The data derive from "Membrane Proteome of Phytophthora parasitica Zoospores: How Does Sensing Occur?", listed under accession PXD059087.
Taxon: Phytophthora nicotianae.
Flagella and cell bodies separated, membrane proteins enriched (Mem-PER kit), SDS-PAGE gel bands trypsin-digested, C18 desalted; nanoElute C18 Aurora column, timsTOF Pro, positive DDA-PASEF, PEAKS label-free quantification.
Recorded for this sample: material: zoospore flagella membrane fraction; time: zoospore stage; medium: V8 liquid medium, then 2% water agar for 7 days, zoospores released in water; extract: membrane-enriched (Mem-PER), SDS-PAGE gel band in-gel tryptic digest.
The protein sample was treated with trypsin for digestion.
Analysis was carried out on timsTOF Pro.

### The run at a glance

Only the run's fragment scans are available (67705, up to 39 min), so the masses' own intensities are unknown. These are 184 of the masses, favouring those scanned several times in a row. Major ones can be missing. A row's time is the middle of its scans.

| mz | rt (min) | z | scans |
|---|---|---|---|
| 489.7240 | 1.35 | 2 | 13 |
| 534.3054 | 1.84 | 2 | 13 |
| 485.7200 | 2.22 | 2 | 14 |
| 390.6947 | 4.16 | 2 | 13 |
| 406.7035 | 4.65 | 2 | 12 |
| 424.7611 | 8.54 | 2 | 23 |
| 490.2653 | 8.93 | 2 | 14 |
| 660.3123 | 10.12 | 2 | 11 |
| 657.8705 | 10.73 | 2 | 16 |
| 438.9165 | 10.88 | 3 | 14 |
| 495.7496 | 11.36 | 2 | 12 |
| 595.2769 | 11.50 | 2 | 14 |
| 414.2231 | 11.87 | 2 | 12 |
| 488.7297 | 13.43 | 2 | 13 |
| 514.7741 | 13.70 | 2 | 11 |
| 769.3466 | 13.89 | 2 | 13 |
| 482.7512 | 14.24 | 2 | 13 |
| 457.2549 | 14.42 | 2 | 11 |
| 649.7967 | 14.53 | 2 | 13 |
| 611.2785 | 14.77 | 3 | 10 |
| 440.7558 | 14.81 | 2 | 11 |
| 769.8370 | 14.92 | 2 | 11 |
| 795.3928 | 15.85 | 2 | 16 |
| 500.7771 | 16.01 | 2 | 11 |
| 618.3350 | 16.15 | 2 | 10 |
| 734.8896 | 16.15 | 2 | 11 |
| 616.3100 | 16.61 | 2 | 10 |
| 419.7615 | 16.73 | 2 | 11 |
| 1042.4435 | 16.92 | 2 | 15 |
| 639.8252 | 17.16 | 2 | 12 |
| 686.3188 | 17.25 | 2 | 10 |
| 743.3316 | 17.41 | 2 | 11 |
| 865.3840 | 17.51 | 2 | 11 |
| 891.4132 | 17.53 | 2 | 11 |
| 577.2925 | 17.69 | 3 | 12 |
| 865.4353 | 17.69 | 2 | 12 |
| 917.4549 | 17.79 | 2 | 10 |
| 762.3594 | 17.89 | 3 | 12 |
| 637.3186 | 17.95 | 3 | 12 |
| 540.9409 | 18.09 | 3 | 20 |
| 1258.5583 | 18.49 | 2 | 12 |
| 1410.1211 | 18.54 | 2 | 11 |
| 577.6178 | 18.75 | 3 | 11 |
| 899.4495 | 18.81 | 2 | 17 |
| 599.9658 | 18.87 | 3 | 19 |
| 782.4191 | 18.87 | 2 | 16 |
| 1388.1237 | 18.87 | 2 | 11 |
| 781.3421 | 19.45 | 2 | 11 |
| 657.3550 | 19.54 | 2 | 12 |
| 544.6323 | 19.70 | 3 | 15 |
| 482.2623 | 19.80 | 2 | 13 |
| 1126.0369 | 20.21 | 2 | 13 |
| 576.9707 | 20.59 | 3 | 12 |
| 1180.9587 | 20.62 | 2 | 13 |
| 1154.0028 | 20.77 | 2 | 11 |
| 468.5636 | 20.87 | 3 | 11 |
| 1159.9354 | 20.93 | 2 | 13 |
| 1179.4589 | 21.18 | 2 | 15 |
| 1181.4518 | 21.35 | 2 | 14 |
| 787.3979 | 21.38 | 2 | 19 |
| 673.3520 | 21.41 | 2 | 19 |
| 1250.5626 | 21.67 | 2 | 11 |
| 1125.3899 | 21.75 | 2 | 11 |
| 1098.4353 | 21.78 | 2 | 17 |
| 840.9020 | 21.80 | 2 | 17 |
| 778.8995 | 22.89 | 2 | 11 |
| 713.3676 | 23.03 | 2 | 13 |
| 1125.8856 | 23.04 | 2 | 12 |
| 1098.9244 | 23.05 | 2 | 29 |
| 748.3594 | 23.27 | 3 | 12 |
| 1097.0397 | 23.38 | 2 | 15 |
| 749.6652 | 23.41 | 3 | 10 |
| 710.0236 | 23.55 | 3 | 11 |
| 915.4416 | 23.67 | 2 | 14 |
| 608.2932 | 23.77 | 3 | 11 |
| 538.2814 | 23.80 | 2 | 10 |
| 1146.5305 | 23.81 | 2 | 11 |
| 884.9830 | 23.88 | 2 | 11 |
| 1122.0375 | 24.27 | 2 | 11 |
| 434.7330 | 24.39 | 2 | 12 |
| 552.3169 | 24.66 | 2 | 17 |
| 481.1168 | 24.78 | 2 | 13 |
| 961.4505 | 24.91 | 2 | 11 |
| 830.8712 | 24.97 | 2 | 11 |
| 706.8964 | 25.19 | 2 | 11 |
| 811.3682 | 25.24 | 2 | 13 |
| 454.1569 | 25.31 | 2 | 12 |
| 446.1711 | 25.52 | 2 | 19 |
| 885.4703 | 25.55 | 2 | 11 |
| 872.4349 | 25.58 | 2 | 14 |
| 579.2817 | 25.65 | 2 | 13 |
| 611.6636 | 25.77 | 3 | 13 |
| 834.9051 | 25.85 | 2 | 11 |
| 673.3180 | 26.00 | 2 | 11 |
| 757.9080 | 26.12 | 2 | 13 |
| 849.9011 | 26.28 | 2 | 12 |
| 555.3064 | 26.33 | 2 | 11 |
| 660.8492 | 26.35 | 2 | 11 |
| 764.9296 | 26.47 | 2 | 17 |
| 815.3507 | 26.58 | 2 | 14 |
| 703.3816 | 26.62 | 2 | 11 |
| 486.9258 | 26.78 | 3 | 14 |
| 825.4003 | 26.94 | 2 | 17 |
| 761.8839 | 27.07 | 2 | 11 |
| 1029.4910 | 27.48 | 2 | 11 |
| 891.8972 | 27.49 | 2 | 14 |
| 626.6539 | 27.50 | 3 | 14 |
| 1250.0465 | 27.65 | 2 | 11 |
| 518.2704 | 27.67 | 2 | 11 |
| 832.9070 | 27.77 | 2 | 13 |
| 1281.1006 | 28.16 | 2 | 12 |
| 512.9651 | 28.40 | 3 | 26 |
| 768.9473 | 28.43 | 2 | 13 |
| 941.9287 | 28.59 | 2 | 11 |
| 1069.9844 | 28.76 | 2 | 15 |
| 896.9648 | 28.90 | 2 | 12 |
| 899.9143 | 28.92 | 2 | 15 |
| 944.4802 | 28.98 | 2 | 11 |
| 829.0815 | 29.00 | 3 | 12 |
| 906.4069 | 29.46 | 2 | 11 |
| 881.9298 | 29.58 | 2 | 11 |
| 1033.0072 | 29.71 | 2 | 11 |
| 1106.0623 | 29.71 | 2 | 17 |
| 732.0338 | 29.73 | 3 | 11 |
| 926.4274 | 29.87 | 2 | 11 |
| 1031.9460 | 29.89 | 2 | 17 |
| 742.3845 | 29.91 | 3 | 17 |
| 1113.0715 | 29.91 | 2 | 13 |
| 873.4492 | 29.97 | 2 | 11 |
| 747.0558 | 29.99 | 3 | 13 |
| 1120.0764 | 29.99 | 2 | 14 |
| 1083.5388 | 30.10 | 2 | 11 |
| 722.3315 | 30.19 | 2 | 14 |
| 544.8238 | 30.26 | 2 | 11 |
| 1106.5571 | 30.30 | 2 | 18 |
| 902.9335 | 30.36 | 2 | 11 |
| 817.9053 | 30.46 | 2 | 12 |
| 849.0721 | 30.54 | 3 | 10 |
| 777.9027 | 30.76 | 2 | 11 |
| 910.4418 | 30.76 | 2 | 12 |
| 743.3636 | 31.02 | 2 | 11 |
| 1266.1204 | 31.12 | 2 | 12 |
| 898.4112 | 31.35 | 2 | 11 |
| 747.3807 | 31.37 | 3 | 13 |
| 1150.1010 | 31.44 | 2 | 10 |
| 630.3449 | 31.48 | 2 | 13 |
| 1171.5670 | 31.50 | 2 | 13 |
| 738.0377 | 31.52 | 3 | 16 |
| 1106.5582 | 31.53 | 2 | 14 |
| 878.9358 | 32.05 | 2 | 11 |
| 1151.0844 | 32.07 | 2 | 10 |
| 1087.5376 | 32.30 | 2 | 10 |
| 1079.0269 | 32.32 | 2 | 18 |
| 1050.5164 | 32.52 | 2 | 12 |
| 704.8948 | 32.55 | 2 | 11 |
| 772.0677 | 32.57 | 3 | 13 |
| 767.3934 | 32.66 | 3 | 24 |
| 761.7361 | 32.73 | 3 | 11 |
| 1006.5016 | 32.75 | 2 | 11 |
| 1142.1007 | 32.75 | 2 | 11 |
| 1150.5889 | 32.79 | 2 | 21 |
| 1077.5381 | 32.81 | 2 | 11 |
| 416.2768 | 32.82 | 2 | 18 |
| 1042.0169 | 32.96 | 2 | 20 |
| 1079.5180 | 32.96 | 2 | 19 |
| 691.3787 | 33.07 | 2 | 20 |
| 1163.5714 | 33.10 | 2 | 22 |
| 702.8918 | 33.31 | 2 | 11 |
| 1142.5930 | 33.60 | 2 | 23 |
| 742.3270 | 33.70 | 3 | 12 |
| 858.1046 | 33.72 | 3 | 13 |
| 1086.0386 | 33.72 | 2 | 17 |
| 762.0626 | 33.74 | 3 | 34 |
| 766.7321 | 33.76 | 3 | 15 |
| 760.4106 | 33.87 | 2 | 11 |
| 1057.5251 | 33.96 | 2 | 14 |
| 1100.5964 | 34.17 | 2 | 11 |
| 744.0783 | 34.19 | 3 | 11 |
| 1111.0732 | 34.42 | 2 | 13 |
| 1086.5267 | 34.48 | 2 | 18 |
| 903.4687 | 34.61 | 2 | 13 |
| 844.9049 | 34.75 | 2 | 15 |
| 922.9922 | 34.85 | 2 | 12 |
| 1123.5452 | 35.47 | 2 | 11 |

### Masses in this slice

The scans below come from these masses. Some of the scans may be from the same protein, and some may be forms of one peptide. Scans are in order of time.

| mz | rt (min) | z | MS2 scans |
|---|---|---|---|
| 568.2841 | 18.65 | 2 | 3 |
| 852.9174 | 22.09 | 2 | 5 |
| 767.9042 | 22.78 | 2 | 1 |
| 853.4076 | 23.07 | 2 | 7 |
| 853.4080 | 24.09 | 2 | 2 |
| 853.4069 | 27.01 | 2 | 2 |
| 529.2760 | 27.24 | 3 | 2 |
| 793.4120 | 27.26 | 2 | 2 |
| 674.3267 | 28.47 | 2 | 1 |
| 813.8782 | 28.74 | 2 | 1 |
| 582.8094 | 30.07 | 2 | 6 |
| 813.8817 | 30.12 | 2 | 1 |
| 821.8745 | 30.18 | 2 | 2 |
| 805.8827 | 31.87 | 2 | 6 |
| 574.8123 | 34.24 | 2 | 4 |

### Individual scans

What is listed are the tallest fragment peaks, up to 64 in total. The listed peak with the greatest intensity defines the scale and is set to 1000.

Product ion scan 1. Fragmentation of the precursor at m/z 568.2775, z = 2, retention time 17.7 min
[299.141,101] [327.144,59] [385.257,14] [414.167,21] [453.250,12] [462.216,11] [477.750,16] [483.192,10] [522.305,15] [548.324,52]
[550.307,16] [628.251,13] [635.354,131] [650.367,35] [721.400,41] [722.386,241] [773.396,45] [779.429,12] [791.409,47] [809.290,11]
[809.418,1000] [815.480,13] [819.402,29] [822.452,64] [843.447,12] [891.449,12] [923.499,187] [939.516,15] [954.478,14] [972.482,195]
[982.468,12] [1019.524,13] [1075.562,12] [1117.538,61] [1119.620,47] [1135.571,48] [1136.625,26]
Candidate: YYSSSYLPR
Conf.: very strong, 99%
Runners-up: none close
From: Uncharacterized protein (AM588_10001243, W2KKM9)
Peak identities:
  809.418 y7
  722.386 y6
  972.482 y8
  635.354 y5
  299.141 a2
  548.324 y4
  791.409 y7-H2O
  414.167 b3
  954.478 y8-H2O
  385.257 y3
  483.192 b4-H2O

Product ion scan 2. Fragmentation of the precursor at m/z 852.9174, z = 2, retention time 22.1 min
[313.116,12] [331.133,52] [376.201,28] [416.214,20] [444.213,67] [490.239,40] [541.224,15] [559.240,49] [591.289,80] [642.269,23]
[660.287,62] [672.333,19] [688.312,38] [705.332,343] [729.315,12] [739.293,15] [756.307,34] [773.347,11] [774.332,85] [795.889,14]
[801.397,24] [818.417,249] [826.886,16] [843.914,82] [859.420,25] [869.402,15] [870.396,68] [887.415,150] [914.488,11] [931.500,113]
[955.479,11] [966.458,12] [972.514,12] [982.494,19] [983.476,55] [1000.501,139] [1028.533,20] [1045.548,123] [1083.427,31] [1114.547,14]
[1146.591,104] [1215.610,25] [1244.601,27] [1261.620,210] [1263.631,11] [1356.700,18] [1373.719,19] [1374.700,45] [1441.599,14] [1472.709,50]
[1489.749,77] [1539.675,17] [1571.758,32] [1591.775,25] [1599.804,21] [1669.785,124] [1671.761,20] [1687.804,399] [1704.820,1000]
Candidate: NTDIDTNLINTNSNR
Conf.: very strong, 99%
Runners-up: none close
From: Uncharacterized protein (AM588_10001243, W2KKM9)
Peak identities:
  1704.820 p
  705.332 y6
  818.417 y7
  1261.620 y11
  887.415 b8
  1000.501 b9
  1045.548 y9
  931.500 y8
  1146.591 y10
  774.332 b7
  843.914 p-H2O²⁺
  591.289 y5
  1489.749 y13
  870.396 b8-NH3
  444.213 b4
  660.287 b6
  983.476 b9-NH3
  1472.709 y13-NH3
  559.240 b5
  1374.700 y12
  490.239 y4
  688.312 y6-NH3
  376.201 y3
  1244.601 y11-NH3
  859.420 a8
  801.397 y7-NH3
  416.214 a4
  982.494 b9-H2O
  1356.700 y12-H2O
  869.402 b8-H2O
  541.224 b5-H2O
  1114.547 b10
  795.889 y14²⁺
  313.116 b3-H2O

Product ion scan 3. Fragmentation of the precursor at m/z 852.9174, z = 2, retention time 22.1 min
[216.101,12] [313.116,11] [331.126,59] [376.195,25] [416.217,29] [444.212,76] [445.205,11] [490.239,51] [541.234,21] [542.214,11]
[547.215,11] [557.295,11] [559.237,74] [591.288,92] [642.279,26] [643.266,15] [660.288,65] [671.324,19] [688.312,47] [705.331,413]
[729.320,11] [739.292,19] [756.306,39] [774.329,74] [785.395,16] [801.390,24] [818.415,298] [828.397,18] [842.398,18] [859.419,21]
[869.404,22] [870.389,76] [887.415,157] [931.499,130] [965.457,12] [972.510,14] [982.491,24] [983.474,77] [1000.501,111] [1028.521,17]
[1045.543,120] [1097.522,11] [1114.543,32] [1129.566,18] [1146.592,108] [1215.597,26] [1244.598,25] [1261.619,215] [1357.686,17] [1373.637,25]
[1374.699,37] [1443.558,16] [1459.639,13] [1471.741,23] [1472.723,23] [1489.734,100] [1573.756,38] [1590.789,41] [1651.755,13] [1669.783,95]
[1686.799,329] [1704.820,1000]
Same precursor as scan 2 and at about the same time. Recurring here: scan 2's y6, y7, y8, y9, y10, y11, y12 and y13.
Candidate: NTDIDTNLINTNSNR
Conf.: very strong, 99%
Runners-up: none close
From: Uncharacterized protein (AM588_10001243, W2KKM9)
Peak identities:
  1704.820 p
  705.331 y6
  818.415 y7
  1261.619 y11
  887.415 b8
  931.499 y8
  1045.543 y9
  1000.501 b9
  1146.592 y10
  1489.734 y13
  591.288 y5
  983.474 b9-NH3
  870.389 b8-NH3
  444.212 b4
  774.329 b7
  559.237 b5
  660.288 b6
  331.126 b3
  490.239 y4
  1590.789 y14
  1573.756 y14-NH3
  1374.699 y12
  1114.543 b10
  416.217 a4
  642.279 b6-H2O
  1215.597 b11
  376.195 y3
  1244.598 y11-NH3
  801.390 y7-NH3
  982.491 b9-H2O
  869.404 b8-H2O
  541.234 b5-H2O
  859.419 a8
  1129.566 y10-NH3
  1028.521 y9-NH3
  1357.686 y12-NH3
  643.266 b6-NH3
  972.510 a9
  216.101 b2
  542.214 b5-NH3
  313.116 b3-H2O
  1097.522 b10-NH3

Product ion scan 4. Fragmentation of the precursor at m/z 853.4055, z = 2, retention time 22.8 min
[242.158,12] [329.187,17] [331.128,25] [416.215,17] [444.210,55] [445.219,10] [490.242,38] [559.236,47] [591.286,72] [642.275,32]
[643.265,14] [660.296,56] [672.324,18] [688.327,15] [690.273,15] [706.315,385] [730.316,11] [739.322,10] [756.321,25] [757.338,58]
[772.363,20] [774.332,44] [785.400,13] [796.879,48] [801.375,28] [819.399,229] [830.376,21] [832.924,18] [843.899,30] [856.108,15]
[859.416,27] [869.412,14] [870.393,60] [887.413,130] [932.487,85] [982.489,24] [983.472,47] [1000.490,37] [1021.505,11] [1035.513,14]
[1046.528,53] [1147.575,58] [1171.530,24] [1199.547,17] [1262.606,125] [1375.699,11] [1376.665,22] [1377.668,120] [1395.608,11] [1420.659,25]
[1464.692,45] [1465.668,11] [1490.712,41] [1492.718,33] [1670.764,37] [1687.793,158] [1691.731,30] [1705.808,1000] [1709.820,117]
Compared with scan 2, the neutral mass is about 0.98 Da heavier. The peaks in common include that scan's b4, b5, b6, b7, b8, b9, y4 and y5. Shifted by that mass: that scan's y6 to 706.315, y7 to 819.399, y8 to 932.487, y9 to 1046.528, y10 to 1147.575.
Candidate: NTDIDTNLIN(+0.98)TNSNR
Conf.: very strong, 98%
Runners-up: none close
From: Uncharacterized protein (AM588_10001243, W2KKM9)
Peak identities:
  1705.808 p
  706.315 y6
  819.399 y7
  887.413 b8
  1262.606 y11
  932.487 y8
  591.286 y5
  870.393 b8-NH3
  1147.575 y10
  660.296 b6
  444.210 b4
  1046.528 y9
  983.472 b9-NH3
  559.236 b5
  774.332 b7
  1490.712 y13
  490.242 y4
  1000.490 b9
  642.275 b6-H2O
  859.416 a8
  331.128 b3
  756.321 b7-H2O
  982.489 b9-H2O
  1199.547 b11-NH3
  416.215 a4
  643.265 b6-NH3
  869.412 b8-H2O
  1375.699 y12

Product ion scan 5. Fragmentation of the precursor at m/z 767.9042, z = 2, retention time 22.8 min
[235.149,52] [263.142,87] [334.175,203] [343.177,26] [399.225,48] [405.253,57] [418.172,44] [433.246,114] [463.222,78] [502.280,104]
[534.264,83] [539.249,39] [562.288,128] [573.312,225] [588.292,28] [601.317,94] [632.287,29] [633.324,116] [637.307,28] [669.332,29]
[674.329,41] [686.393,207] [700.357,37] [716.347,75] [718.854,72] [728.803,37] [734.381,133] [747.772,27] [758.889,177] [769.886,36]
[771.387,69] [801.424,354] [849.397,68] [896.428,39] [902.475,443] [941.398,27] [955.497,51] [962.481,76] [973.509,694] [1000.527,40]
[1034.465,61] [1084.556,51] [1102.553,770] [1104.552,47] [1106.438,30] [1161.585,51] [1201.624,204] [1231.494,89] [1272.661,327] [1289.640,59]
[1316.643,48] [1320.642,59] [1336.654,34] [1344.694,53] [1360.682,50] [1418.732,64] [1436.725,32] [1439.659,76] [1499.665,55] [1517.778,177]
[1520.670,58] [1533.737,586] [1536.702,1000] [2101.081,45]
Candidate: VYAVEATDIAQQAR
Conf.: very strong, 99%
Runners-up: none close
From: Arginine N-methyltransferase PRMT10 protein (AM587_10015940, A0A0W8DX48)
Peak identities:
  1102.553 y10
  973.509 y9
  902.475 y8
  801.424 y7
  1272.661 y12
  573.312 y5
  686.393 y6
  1201.624 y11
  334.175 b3
  758.889 p-H2O²⁺
  734.381 b7
  562.288 b5
  633.324 b6
  433.246 b4
  502.280 y4
  601.317 y11²⁺
  263.142 b2
  463.222 int. YAVE
  962.481 b9
  849.397 b8
  1289.640 b12
  405.253 a4
  1084.556 y10-H2O
  955.497 y9-H2O
  1161.585 b11
  1360.682 b13

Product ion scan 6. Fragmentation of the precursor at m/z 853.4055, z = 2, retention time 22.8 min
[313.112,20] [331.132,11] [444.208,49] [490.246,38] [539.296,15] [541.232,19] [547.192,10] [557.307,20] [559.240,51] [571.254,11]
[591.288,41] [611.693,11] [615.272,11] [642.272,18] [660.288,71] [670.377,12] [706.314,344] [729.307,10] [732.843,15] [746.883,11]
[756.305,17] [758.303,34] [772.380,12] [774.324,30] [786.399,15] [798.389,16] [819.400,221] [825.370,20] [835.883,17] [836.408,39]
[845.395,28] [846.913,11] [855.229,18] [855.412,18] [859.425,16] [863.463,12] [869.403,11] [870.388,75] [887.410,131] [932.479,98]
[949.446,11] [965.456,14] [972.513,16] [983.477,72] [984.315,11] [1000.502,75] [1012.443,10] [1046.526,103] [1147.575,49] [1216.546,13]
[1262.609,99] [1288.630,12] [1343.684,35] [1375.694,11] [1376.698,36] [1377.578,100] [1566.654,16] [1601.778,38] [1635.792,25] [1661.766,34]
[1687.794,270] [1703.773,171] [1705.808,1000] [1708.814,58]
Same precursor as scan 4 and at about the same time. Shared peaks include scan 4's y5, y6, y7, y8, y9, y10, y11 and y12.
Candidate: NTDIDTNLIN(+0.98)TNSNR
Conf.: very strong, 98%
Runners-up: none close
From: Uncharacterized protein (AM588_10001243, W2KKM9)
Peak identities:
  1705.808 p
  706.314 y6
  819.400 y7
  887.410 b8
  1046.526 y9
  1262.609 y11
  932.479 y8
  1000.502 b9
  870.388 b8-NH3
  983.477 b9-NH3
  660.288 b6
  559.240 b5
  444.208 b4
  1147.575 y10
  591.288 y5
  490.246 y4
  774.324 b7
  313.112 b3-H2O
  541.232 b5-H2O
  642.272 b6-H2O
  756.305 b7-H2O
  859.425 a8
  869.403 b8-H2O
  1375.694 y12

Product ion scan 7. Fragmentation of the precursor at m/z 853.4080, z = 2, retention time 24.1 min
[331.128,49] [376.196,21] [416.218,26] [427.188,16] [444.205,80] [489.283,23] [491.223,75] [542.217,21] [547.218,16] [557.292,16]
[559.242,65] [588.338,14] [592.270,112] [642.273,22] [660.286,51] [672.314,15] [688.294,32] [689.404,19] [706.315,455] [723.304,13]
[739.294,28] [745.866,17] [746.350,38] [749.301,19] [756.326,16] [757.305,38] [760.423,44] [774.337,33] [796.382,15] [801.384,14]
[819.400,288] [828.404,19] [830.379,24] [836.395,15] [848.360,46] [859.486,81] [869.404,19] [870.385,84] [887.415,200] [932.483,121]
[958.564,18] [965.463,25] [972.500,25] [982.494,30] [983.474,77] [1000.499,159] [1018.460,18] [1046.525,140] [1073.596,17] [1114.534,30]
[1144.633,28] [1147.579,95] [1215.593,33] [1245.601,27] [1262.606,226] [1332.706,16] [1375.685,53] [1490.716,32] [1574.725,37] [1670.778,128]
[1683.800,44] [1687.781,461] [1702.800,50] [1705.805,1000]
The same precursor as scan 4. A modification may sit on another residue here, which would move the fragments between the two sites. Shared peaks include that scan's y6, y7, y8, y9, y10, y11, y12 and y13.
Candidate: NTDIDTNLINTN(+0.98)SNR
Conf.: strong, 90%
Runners-up: NTDIDTNLINTNSN(+0.98)R [very weak, 10%]
The doubt is over which residue is modified.
From: Uncharacterized protein (AM588_10001243, W2KKM9)
Peak identities (top candidate):
  1705.805 p
  706.315 y6
  819.400 y7
  1262.606 y11
  887.415 b8
  1000.499 b9
  1046.525 y9
  932.483 y8
  592.270 y5
  1147.579 y10
  870.385 b8-NH3
  444.205 b4
  983.474 b9-NH3
  491.223 y4
  559.242 b5
  1375.685 y12
  660.286 b6
  331.128 b3
  757.305 b7-NH3
  1574.725 y14-NH3
  1215.593 b11
  774.337 b7
  1490.716 y13
  982.494 b9-H2O
  1114.534 b10
  416.218 a4
  972.500 a9
  642.273 b6-H2O
  376.196 y3
  542.217 b5-NH3
  869.404 b8-H2O
  745.866 y13²⁺
  427.188 b4-NH3
  756.326 b7-H2O
  796.382 y14²⁺
  801.384 y7-H2O

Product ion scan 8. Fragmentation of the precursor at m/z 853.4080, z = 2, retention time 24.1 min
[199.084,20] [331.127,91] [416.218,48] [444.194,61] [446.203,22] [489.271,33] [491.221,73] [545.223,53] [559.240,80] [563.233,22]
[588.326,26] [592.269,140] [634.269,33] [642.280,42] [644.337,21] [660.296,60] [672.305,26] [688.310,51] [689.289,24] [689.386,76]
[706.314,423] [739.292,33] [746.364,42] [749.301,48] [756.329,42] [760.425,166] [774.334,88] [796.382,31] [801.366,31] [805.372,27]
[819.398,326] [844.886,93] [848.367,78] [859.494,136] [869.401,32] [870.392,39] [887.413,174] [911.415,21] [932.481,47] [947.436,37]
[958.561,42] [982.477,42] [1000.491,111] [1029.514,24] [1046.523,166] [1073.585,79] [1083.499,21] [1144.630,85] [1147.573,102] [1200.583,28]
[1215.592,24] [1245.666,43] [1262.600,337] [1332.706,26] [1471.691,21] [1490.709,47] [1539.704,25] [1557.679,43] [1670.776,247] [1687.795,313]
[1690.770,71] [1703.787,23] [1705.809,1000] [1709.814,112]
Same precursor as scan 7 and at about the same time. A modification may sit on another residue here, which would move the fragments between the two sites. Shared peaks include scan 7's y6, y7, y8, y9, y10, y11, y13 and y14²⁺.
Candidate: NTDIDTNLINTNSN(+0.98)R
Conf.: weak, 50%
Runners-up: NTDIDTNLINTN(+0.98)SNR [weak, 45%]
The doubt is over which residue is modified.
From: Uncharacterized protein (AM588_10001243, W2KKM9)
Peak identities (top candidate):
  1705.809 p
  706.314 y6
  1262.600 y11
  819.398 y7
  887.413 b8
  1046.523 y9
  592.269 y5
  1000.491 b9
  1147.573 y10
  844.886 p-NH3²⁺
  331.127 b3
  774.334 b7
  559.240 b5
  491.221 y4
  688.310 y6-H2O
  1490.709 y13
  932.481 y8
  982.477 b9-H2O
  642.280 b6-H2O
  870.392 b8-NH3
  869.401 b8-H2O
  796.382 y14²⁺
  689.289 y6-NH3
  1215.592 b11

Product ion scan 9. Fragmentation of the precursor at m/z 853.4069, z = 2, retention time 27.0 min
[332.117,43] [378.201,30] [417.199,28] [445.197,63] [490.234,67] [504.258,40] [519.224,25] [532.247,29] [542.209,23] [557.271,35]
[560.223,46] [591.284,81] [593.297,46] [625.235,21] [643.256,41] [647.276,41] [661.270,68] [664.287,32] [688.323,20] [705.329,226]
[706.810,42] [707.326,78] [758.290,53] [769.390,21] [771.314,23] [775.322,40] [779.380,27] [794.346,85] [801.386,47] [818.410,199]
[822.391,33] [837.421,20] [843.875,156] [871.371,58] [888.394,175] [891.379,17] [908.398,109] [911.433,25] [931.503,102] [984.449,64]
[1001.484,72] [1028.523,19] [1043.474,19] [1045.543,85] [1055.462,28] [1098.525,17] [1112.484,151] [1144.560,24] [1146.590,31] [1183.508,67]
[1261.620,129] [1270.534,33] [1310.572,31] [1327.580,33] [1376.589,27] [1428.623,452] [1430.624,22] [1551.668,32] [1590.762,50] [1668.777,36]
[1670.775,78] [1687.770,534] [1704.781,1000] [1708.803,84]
Compared with scan 2, this peptide measures about 0.98 Da heavier. Shared peaks include scan 2's y4, y5, y6, y7, y8, y9, y10 and y11. Shifted by that mass: that scan's b4 to 445.197, b5 to 560.223, b6 to 661.270, b7 to 775.322, b8 to 888.394.
Candidate: N(+0.98)TDIDTNLINTNSNR
Conf.: very strong, 98%
Runners-up: none close
From: Uncharacterized protein (AM588_10001243, W2KKM9)
Peak identities:
  705.329 y6
  818.410 y7
  888.394 b8
  1261.620 y11
  931.503 y8
  1045.543 y9
  591.284 y5
  1001.484 b9
  661.270 b6
  490.234 y4
  984.449 b9-NH3
  445.197 b4
  871.371 b8-NH3
  758.290 b7-NH3
  1590.762 y14
  801.386 y7-NH3
  560.223 b5
  643.256 b6-H2O
  775.322 b7
  1146.590 y10
  417.199 a4
  542.209 b5-H2O
  1028.523 y9-NH3

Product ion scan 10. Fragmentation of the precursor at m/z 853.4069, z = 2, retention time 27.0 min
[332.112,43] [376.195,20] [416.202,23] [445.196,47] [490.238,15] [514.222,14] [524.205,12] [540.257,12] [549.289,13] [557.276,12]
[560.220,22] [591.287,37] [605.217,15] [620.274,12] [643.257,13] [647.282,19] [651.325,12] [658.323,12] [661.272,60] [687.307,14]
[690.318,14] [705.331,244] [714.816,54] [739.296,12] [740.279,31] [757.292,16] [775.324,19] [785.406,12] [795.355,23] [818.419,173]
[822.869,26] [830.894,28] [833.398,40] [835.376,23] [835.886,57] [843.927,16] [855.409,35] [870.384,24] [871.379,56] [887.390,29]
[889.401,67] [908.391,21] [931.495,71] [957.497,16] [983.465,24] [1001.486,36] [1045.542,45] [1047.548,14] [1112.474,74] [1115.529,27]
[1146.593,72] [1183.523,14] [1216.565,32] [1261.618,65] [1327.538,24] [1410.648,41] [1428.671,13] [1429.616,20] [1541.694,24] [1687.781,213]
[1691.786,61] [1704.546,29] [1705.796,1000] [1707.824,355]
The same precursor as scan 9 and at about the same time. The peaks in common include scan 9's y4, y5, y6, y7, y8, y9, y10 and y11.
Candidate: N(+0.98)TDIDTNLINTNSNR
Conf.: very strong, 98%
Runners-up: none close
From: Uncharacterized protein (AM588_10001243, W2KKM9)
Peak identities:
  705.331 y6
  818.419 y7
  1146.593 y10
  931.495 y8
  1261.618 y11
  661.272 b6
  871.379 b8-NH3
  445.196 b4
  1045.542 y9
  332.112 b3
  591.287 y5
  1001.486 b9
  1216.565 b11
  1115.529 b10
  870.384 b8-H2O
  983.465 b9-H2O
  560.220 b5
  376.195 y3
  775.324 b7
  490.238 y4
  643.257 b6-H2O

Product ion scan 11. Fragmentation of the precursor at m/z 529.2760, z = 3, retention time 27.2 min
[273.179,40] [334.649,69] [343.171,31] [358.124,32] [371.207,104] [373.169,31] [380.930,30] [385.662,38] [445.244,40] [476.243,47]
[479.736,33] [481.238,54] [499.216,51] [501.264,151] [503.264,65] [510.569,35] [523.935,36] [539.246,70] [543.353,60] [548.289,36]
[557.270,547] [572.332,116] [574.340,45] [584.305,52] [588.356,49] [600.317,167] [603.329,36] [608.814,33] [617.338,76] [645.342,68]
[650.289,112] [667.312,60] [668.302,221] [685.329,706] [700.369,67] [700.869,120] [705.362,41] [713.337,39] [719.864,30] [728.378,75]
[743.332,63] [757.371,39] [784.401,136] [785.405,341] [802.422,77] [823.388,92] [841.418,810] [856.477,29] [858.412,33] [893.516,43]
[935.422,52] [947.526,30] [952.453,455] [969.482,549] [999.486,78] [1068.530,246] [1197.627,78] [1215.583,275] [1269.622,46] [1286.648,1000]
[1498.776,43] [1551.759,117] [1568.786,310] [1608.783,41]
Candidate: WLAFVQGVQGESHK
Conf.: very strong, 99%
Runners-up: none close
From: Uncharacterized protein (AM588_10001243, W2KKM9)
Peak identities:
  1286.648 y12
  841.418 y8
  685.329 y6
  969.482 y9
  557.270 y5
  952.453 y9-NH3
  785.405 b7-NH3
  1068.530 y10
  668.302 y6-NH3
  784.401 y7
  371.207 b3
  1197.627 b11-H2O
  802.422 b7
  617.338 b5
  728.378 b6-NH3
  334.649 y6-NH3²⁺
  700.369 y13²⁺
  667.312 y6-H2O
  476.243 y9-H2O²⁺
  1269.622 y12-NH3
  343.171 y6²⁺

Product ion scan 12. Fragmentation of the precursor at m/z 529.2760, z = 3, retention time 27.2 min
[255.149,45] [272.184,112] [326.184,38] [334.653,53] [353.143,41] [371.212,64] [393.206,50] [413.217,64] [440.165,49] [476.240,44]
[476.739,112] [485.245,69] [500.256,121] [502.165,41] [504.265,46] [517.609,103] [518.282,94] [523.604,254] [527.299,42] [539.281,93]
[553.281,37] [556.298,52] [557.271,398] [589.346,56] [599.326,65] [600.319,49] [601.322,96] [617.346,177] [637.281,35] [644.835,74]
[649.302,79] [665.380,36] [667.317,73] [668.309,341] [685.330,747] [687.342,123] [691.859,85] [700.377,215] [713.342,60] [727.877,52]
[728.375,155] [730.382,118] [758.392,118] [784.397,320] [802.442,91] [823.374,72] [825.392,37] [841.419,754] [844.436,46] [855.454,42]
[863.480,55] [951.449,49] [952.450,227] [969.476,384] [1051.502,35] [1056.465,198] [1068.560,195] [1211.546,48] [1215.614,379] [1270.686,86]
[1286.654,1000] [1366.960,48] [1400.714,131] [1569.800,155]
The same precursor as scan 11 and at about the same time. Shared peaks include scan 11's b5, y5, y6, y7, y8, y9, y12 and y13²⁺.
Candidate: WLAFVQGVQGESHK
Conf.: very strong, 99%
Runners-up: none close
From: Uncharacterized protein (AM588_10001243, W2KKM9)
Peak identities:
  1286.654 y12
  841.419 y8
  685.330 y6
  557.271 y5
  969.476 y9
  1215.614 b11
  668.309 y6-NH3
  784.397 y7
  523.604 p-NH3³⁺
  952.450 y9-NH3
  700.377 y13²⁺
  1068.560 y10
  617.346 b5
  728.375 b6-NH3
  500.256 y4
  476.739 y9-NH3²⁺
  518.282 b4
  802.442 b7
  691.859 y13-NH3²⁺
  667.317 y6-H2O
  485.245 y9²⁺
  599.326 b5-H2O
  371.212 b3
  413.217 int. QGVQ
  334.653 y6-NH3²⁺
  951.449 y9-H2O
  476.240 y9-H2O²⁺
  1051.502 y10-NH3

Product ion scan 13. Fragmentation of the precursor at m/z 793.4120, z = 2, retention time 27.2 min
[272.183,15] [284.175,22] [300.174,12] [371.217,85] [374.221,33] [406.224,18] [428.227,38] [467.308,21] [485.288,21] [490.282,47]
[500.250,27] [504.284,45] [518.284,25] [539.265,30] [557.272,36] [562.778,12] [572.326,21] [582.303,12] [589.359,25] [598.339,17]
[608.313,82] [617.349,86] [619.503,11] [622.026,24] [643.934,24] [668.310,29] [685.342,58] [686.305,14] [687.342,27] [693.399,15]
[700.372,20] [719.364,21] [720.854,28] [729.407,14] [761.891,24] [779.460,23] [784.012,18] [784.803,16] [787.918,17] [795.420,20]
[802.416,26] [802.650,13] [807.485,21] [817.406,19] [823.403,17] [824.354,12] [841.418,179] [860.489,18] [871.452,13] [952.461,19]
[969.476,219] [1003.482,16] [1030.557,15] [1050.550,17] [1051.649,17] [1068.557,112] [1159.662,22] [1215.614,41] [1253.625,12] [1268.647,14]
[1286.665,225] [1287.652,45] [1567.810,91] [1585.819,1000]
The same neutral mass as scan 11, in a different charge state and at about the same time. Shared peaks include that scan's b5, b7, y5, y6, y8, y9, y12 and y13²⁺.
Candidate: WLAFVQGVQGESHK
Conf.: very strong, 99%
Runners-up: none close
From: Uncharacterized protein (AM588_10001243, W2KKM9)
Peak identities:
  1585.819 p
  1286.665 y12
  969.476 y9
  841.418 y8
  1068.557 y10
  617.349 b5
  371.217 b3
  608.313 y11²⁺
  685.342 y6
  490.282 a4
  1215.614 b11
  557.272 y5
  539.265 y5-H2O
  668.310 y6-NH3
  500.250 y4
  802.416 b7
  518.284 b4
  284.175 y2
  700.372 y13²⁺
  952.461 y9-NH3
  1050.550 y10-H2O
  823.403 y8-H2O
  272.183 a2
  1268.647 y12-H2O
  300.174 b2

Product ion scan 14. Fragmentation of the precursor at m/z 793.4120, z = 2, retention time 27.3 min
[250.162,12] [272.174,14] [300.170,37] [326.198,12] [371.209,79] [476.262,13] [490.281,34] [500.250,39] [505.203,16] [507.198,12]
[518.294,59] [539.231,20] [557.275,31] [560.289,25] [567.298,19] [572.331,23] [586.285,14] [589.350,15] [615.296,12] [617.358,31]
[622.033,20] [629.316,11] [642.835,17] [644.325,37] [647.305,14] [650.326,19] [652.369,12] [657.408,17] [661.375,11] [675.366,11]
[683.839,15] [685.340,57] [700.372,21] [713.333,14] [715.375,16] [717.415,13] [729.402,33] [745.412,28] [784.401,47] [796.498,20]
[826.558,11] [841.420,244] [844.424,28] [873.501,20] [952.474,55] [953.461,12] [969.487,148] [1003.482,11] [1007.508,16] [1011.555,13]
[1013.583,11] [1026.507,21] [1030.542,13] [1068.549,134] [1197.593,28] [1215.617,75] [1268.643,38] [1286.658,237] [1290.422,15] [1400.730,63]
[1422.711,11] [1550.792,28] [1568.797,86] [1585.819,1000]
The same precursor as scan 13 and at about the same time. The peaks in common include scan 13's y4, y5, y6, y8, y9, y10, y12 and y13²⁺.
Candidate: WLAFVQGVQGESHK
Conf.: very strong, 99%
Runners-up: none close
From: Uncharacterized protein (AM588_10001243, W2KKM9)
Peak identities:
  1585.819 p
  841.420 y8
  1286.658 y12
  969.487 y9
  1068.549 y10
  371.209 b3
  1215.617 b11
  685.340 y6
  952.474 y9-NH3
  784.401 y7
  500.250 y4
  1268.643 y12-H2O
  300.170 b2
  557.275 y5
  617.358 b5
  745.412 b6
  1197.593 b11-H2O
  700.372 y13²⁺
  589.350 a5
  272.174 a2
  1011.555 b9-H2O
  717.415 a6
  1422.711 b13-NH3

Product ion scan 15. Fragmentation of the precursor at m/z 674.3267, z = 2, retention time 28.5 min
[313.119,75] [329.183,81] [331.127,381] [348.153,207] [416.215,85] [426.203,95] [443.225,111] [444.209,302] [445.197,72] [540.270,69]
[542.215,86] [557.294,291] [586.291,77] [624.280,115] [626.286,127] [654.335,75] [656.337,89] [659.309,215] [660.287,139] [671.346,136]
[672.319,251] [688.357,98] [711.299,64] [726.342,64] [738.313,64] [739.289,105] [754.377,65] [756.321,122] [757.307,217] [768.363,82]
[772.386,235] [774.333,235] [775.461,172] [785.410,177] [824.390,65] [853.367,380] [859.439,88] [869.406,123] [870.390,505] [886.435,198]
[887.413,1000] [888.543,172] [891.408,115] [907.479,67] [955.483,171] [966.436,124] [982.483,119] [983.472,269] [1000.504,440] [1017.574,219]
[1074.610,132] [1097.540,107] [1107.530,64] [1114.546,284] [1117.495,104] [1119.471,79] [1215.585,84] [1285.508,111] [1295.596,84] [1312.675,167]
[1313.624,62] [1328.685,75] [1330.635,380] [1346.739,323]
Compared with scan 2, this peptide measures about 357.18 Da lighter. The peaks in common include that scan's b4, b6, b7, b8, b9 and b10. Shifted by that mass: that scan's y6 to 348.153 (y3 here), y9 to 688.357 (y6 here).
Candidate: NTDIDTNLINTN
Conf.: very strong, 99%
Runners-up: none close
From: Uncharacterized protein (AM588_10001243, W2KKM9)
Peak identities:
  887.413 b8
  870.390 b8-NH3
  1000.504 b9
  331.127 b3
  444.209 b4
  557.294 y5-NH3
  1114.546 b10
  983.472 b9-NH3
  772.386 y7-NH3
  774.333 b7
  757.307 b7-NH3
  348.153 y3
  886.435 y8-H2O
  660.287 b6
  671.346 y6-NH3
  869.406 b8-H2O
  756.321 b7-H2O
  982.483 b9-H2O
  443.225 y4-H2O
  688.357 y6
  426.203 b4-H2O
  542.215 b5-NH3
  416.215 a4
  1215.585 b11
  329.183 int. TNL
  313.119 b3-H2O
  445.197 int. TDID

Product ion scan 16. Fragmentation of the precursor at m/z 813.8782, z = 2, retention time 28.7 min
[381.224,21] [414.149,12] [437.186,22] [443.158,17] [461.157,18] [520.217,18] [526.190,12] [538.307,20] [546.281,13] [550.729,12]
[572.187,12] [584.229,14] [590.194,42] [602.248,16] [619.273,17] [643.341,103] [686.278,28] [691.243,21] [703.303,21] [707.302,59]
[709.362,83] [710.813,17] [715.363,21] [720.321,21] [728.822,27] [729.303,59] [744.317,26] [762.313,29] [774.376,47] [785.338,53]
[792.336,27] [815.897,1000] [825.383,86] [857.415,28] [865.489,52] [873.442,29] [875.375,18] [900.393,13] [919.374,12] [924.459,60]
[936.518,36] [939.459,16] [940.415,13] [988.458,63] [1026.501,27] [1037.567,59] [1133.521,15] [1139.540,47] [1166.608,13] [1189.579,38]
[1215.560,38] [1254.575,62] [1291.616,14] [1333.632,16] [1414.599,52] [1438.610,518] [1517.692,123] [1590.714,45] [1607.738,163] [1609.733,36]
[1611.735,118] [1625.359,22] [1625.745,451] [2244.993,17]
Candidate: GLW(+15.99)DNTVDGDSLYR
Conf.: strong, 90%
Runners-up: none close
From: Uncharacterized protein (AM588_10001243, W2KKM9)
Peak identities:
  1438.610 y12-H2O
  825.383 y7
  1254.575 y11
  924.459 y8
  785.338 b7-NH3
  1139.540 y10
  686.278 b6-NH3
  728.822 y12²⁺
  720.321 y12-NH3²⁺
  703.303 b6
  538.307 y4
  619.273 y11-NH3²⁺
  602.248 b5
  900.393 b8-NH3

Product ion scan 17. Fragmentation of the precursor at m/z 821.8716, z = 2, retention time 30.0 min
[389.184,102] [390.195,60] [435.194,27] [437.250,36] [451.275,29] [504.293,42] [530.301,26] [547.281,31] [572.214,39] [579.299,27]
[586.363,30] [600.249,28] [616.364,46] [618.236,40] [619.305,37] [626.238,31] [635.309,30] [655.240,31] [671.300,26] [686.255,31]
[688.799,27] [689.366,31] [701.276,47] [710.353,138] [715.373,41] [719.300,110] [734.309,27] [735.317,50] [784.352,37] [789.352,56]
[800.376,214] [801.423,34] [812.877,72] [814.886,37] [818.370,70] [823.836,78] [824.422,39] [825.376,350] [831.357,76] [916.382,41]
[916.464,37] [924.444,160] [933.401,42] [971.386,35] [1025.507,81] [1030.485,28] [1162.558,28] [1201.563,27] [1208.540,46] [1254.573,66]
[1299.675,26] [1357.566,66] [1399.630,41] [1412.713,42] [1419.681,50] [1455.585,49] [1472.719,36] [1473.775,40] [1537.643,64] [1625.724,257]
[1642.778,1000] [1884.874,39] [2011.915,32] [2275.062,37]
Candidate: GLW(+31.99)DNTVDGDSLYR
Conf.: weak, 40%
Runners-up: none close
From: Uncharacterized protein (AM588_10001243, W2KKM9), if the peptide is right
Peak identities:
  825.376 y7
  800.376 b7-H2O
  924.444 y8
  710.353 y6
  719.300 b6
  389.184 b3
  1025.507 y9
  812.877 p-H2O²⁺
  818.370 b7
  1254.573 y11
  1455.585 y12-NH3
  933.401 b8
  916.382 b8-NH3
  784.352 y13-H2O²⁺
  635.309 y5-H2O
  451.275 y3
  600.249 b5-H2O

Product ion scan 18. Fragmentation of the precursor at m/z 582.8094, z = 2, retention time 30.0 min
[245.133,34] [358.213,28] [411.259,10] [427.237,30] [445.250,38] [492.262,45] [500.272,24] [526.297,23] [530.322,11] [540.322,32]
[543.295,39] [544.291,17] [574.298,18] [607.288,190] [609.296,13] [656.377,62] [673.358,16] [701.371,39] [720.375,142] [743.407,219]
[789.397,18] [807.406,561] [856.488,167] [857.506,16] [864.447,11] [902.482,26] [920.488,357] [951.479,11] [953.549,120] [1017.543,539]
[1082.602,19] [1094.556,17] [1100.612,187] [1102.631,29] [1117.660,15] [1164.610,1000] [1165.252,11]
Candidate: FPLSIDAVM(+15.99)R
Conf.: very strong, 99%
Runners-up: none close
From: Uncharacterized protein (AM588_10001243, W2KKM9)
Peak identities:
  1164.610 p
  807.406 y7
  1017.543 y9
  920.488 y8
  743.407 y7-CH4SO
  607.288 y5
  856.488 y8-CH4SO
  720.375 y6
  953.549 y9-CH4SO
  656.377 y6-CH4SO
  492.262 y4
  445.250 b4
  245.133 b2
  540.322 b5-H2O
  427.237 b4-H2O
  358.213 b3
  902.482 y8-H2O
  500.272 y9-H2O²⁺
  574.298 p-NH3²⁺
  789.397 y7-H2O
  673.358 b6
  411.259 int. PLSI

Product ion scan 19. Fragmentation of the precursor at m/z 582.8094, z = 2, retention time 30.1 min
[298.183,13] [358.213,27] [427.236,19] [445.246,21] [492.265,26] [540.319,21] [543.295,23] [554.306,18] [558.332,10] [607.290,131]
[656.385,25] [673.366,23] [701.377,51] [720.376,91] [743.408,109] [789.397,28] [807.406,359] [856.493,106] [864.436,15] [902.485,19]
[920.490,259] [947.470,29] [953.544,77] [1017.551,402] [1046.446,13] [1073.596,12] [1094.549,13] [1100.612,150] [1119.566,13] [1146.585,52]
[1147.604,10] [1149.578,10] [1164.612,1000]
The same precursor as scan 18 and at about the same time. The peaks in common include scan 18's b4, b6, y4, y5, y6, y7, y8 and y9.
Candidate: FPLSIDAVM(+15.99)R
Conf.: very strong, 99%
Runners-up: none close
From: Uncharacterized protein (AM588_10001243, W2KKM9)
Peak identities:
  1164.612 p
  1017.551 y9
  807.406 y7
  920.490 y8
  607.290 y5
  743.408 y7-CH4SO
  856.493 y8-CH4SO
  720.376 y6
  953.544 y9-CH4SO
  789.397 y7-H2O
  358.213 b3
  492.265 y4
  543.295 y5-CH4SO
  673.366 b6
  445.246 b4
  540.319 b5-H2O
  427.236 b4-H2O
  902.485 y8-H2O
  558.332 b5

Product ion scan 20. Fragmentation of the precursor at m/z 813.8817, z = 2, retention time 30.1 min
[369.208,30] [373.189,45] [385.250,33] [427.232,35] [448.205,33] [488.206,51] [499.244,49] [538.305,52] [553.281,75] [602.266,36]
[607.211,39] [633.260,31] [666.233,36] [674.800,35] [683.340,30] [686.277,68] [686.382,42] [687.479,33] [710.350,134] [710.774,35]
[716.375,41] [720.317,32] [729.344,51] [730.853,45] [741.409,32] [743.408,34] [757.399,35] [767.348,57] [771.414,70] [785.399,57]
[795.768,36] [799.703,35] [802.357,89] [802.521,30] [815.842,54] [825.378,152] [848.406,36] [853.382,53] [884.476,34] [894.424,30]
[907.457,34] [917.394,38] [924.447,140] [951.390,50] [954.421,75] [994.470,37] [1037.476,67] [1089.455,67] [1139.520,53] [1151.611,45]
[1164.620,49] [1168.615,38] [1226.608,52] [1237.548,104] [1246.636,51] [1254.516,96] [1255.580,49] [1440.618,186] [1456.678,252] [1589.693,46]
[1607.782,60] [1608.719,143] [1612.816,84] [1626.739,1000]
Same precursor as scan 16. Shared peaks include that scan's y4, y7, y8 and y10.
Candidate: GLW(+15.99)DNTVDGDSLYR
Conf.: moderate, 70%
Runners-up: none close
From: Uncharacterized protein (AM588_10001243, W2KKM9), if the peptide is right
Peak identities:
  1626.739 p
  825.378 y7
  924.447 y8
  710.350 y6
  1237.548 y11-NH3
  802.357 b7
  686.277 b6-NH3
  1089.455 b10
  1139.520 y10
  538.305 y4
  488.206 b4
  373.189 b3
  917.394 b8
  602.266 b5
  720.317 y12-NH3²⁺

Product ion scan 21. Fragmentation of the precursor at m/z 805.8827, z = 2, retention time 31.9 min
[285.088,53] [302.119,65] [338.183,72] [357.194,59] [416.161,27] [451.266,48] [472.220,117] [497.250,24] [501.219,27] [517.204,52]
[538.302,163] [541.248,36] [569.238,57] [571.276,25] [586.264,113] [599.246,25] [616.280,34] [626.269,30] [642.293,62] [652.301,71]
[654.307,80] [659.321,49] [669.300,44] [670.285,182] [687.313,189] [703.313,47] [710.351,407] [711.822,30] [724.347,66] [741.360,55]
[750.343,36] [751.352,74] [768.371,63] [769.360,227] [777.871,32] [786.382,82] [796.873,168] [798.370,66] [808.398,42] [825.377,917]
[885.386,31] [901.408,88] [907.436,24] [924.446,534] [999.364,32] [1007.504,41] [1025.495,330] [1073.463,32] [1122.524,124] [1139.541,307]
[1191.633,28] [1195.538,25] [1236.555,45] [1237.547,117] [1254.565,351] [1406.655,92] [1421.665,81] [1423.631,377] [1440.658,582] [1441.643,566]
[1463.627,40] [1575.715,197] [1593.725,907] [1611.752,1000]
Against scan 16, the neutral mass is about 15.99 Da lighter. The peaks in common include scan 16's y4, y7, y8, y10 and y11. Shifted by that mass: scan 16's b5 to 586.264, b6 to 687.313.
Candidate: GLWDNTVDGDSLYR
Conf.: very strong, 99%
Runners-up: none close
From: Uncharacterized protein (AM588_10001243, W2KKM9)
Peak identities:
  825.377 y7
  1440.658 y12
  924.446 y8
  710.351 y6
  1423.631 y12-NH3
  1254.565 y11
  1025.495 y9
  1139.541 y10
  769.360 b7-NH3
  687.313 b6
  670.285 b6-NH3
  796.873 p-H2O²⁺
  538.302 y4
  472.220 b4
  1237.547 y11-NH3
  586.264 b5
  901.408 b8
  786.382 b7
  338.183 y2
  768.371 b7-H2O
  357.194 b3
  569.238 b5-NH3
  517.204 int. WDNT
  659.321 a6
  451.266 y3
  1236.555 y11-H2O
  669.300 b6-H2O
  1073.463 b10
  711.822 y12-H2O²⁺
  416.161 int. WDN

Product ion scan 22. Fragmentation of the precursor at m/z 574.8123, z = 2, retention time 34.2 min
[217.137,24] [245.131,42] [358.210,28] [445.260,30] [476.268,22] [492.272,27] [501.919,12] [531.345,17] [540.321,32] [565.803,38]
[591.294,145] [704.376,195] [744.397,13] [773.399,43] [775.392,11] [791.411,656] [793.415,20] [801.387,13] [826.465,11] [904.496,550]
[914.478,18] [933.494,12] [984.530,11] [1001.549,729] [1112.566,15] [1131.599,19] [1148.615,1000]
Relative to scan 18, the neutral mass is about 15.99 Da lighter. Recurring here: scan 18's b2 and b3. Moved by the same mass: that scan's y4 to 476.268, y5 to 591.294, y6 to 704.376, y7 to 791.411, y8 to 904.496.
Candidate: FPLSIDAVMR
Conf.: very strong, 99%
Runners-up: none close
From: Uncharacterized protein (AM588_10001243, W2KKM9)
Peak identities:
  1148.615 p
  1001.549 y9
  791.411 y7
  904.496 y8
  704.376 y6
  591.294 y5
  773.399 y7-H2O
  245.131 b2
  565.803 p-H2O²⁺
  540.321 b5-H2O
  358.210 b3
  492.272 y9-H2O²⁺
  217.137 a2
  476.268 y4
  744.397 b7
  984.530 y9-NH3

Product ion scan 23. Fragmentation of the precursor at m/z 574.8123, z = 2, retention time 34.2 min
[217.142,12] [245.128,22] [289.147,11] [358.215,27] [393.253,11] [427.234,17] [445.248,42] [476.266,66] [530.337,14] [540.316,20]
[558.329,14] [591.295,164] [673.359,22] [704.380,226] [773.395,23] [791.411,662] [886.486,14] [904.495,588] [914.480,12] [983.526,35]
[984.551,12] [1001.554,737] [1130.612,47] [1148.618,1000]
The same precursor as scan 22 and at about the same time. Shared peaks include scan 22's b2, b3, y4, y5, y6, y7, y8 and y9.
Candidate: FPLSIDAVMR
Conf.: very strong, 99%
Runners-up: none close
From: Uncharacterized protein (AM588_10001243, W2KKM9)
Peak identities:
  1148.618 p
  1001.554 y9
  791.411 y7
  904.495 y8
  704.380 y6
  591.295 y5
  476.266 y4
  445.248 b4
  358.215 b3
  773.395 y7-H2O
  245.128 b2
  673.359 b6
  540.316 b5-H2O
  427.234 b4-H2O
  886.486 y8-H2O
  530.337 a5
  558.329 b5

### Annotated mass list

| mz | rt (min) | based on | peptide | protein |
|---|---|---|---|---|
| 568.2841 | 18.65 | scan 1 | YYSSSYLPR | Uncharacterized protein (W2KKM9) |
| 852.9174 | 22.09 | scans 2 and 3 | NTDIDTNLINTNSNR | Uncharacterized protein (W2KKM9) |
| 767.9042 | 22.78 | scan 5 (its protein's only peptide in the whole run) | VYAVEATDIAQQAR | Arginine N-methyltransferase PRMT10 protein (A0A0W8DX48) (rests on one peptide) |
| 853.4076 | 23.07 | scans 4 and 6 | NTDIDTNLIN(+0.98)TNSNR | Uncharacterized protein (W2KKM9) |
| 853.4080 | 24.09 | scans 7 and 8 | NTDIDTNLINTN(+0.98)SNR (site uncertain) | Uncharacterized protein (W2KKM9) |
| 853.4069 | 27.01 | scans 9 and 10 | N(+0.98)TDIDTNLINTNSNR | Uncharacterized protein (W2KKM9) |
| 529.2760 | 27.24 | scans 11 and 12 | WLAFVQGVQGESHK | Uncharacterized protein (W2KKM9) |
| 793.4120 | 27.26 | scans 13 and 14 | WLAFVQGVQGESHK | Uncharacterized protein (W2KKM9) |
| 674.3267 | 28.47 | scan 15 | NTDIDTNLINTN | Uncharacterized protein (W2KKM9) |
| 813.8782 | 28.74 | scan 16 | GLW(+15.99)DNTVDGDSLYR | Uncharacterized protein (W2KKM9) |
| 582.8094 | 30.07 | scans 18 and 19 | FPLSIDAVM(+15.99)R | Uncharacterized protein (W2KKM9) |
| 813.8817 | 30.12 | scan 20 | GLW(+15.99)DNTVDGDSLYR (uncertain) | Uncharacterized protein (W2KKM9), if the peptide is right |
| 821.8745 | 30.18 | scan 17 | GLW(+31.99)DNTVDGDSLYR (only a guess) | Uncharacterized protein (W2KKM9), if the peptide is right |
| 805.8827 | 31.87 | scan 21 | GLWDNTVDGDSLYR | Uncharacterized protein (W2KKM9) |
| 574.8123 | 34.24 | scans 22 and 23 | FPLSIDAVMR | Uncharacterized protein (W2KKM9) |

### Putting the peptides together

- Scans 1, 2, 3, 4, 6, 7, 8, 9, 10, 11, 12, 13, 14, 15, 16, 18, 19, 21, 22 and 23: 6 peptides of Uncharacterized protein (AM588_10001243, W2KKM9). These scans cover residues 167-180, 195-219, 333-346 and 386-394 of its 542 residues. Scans 17 and 20 may belong here too.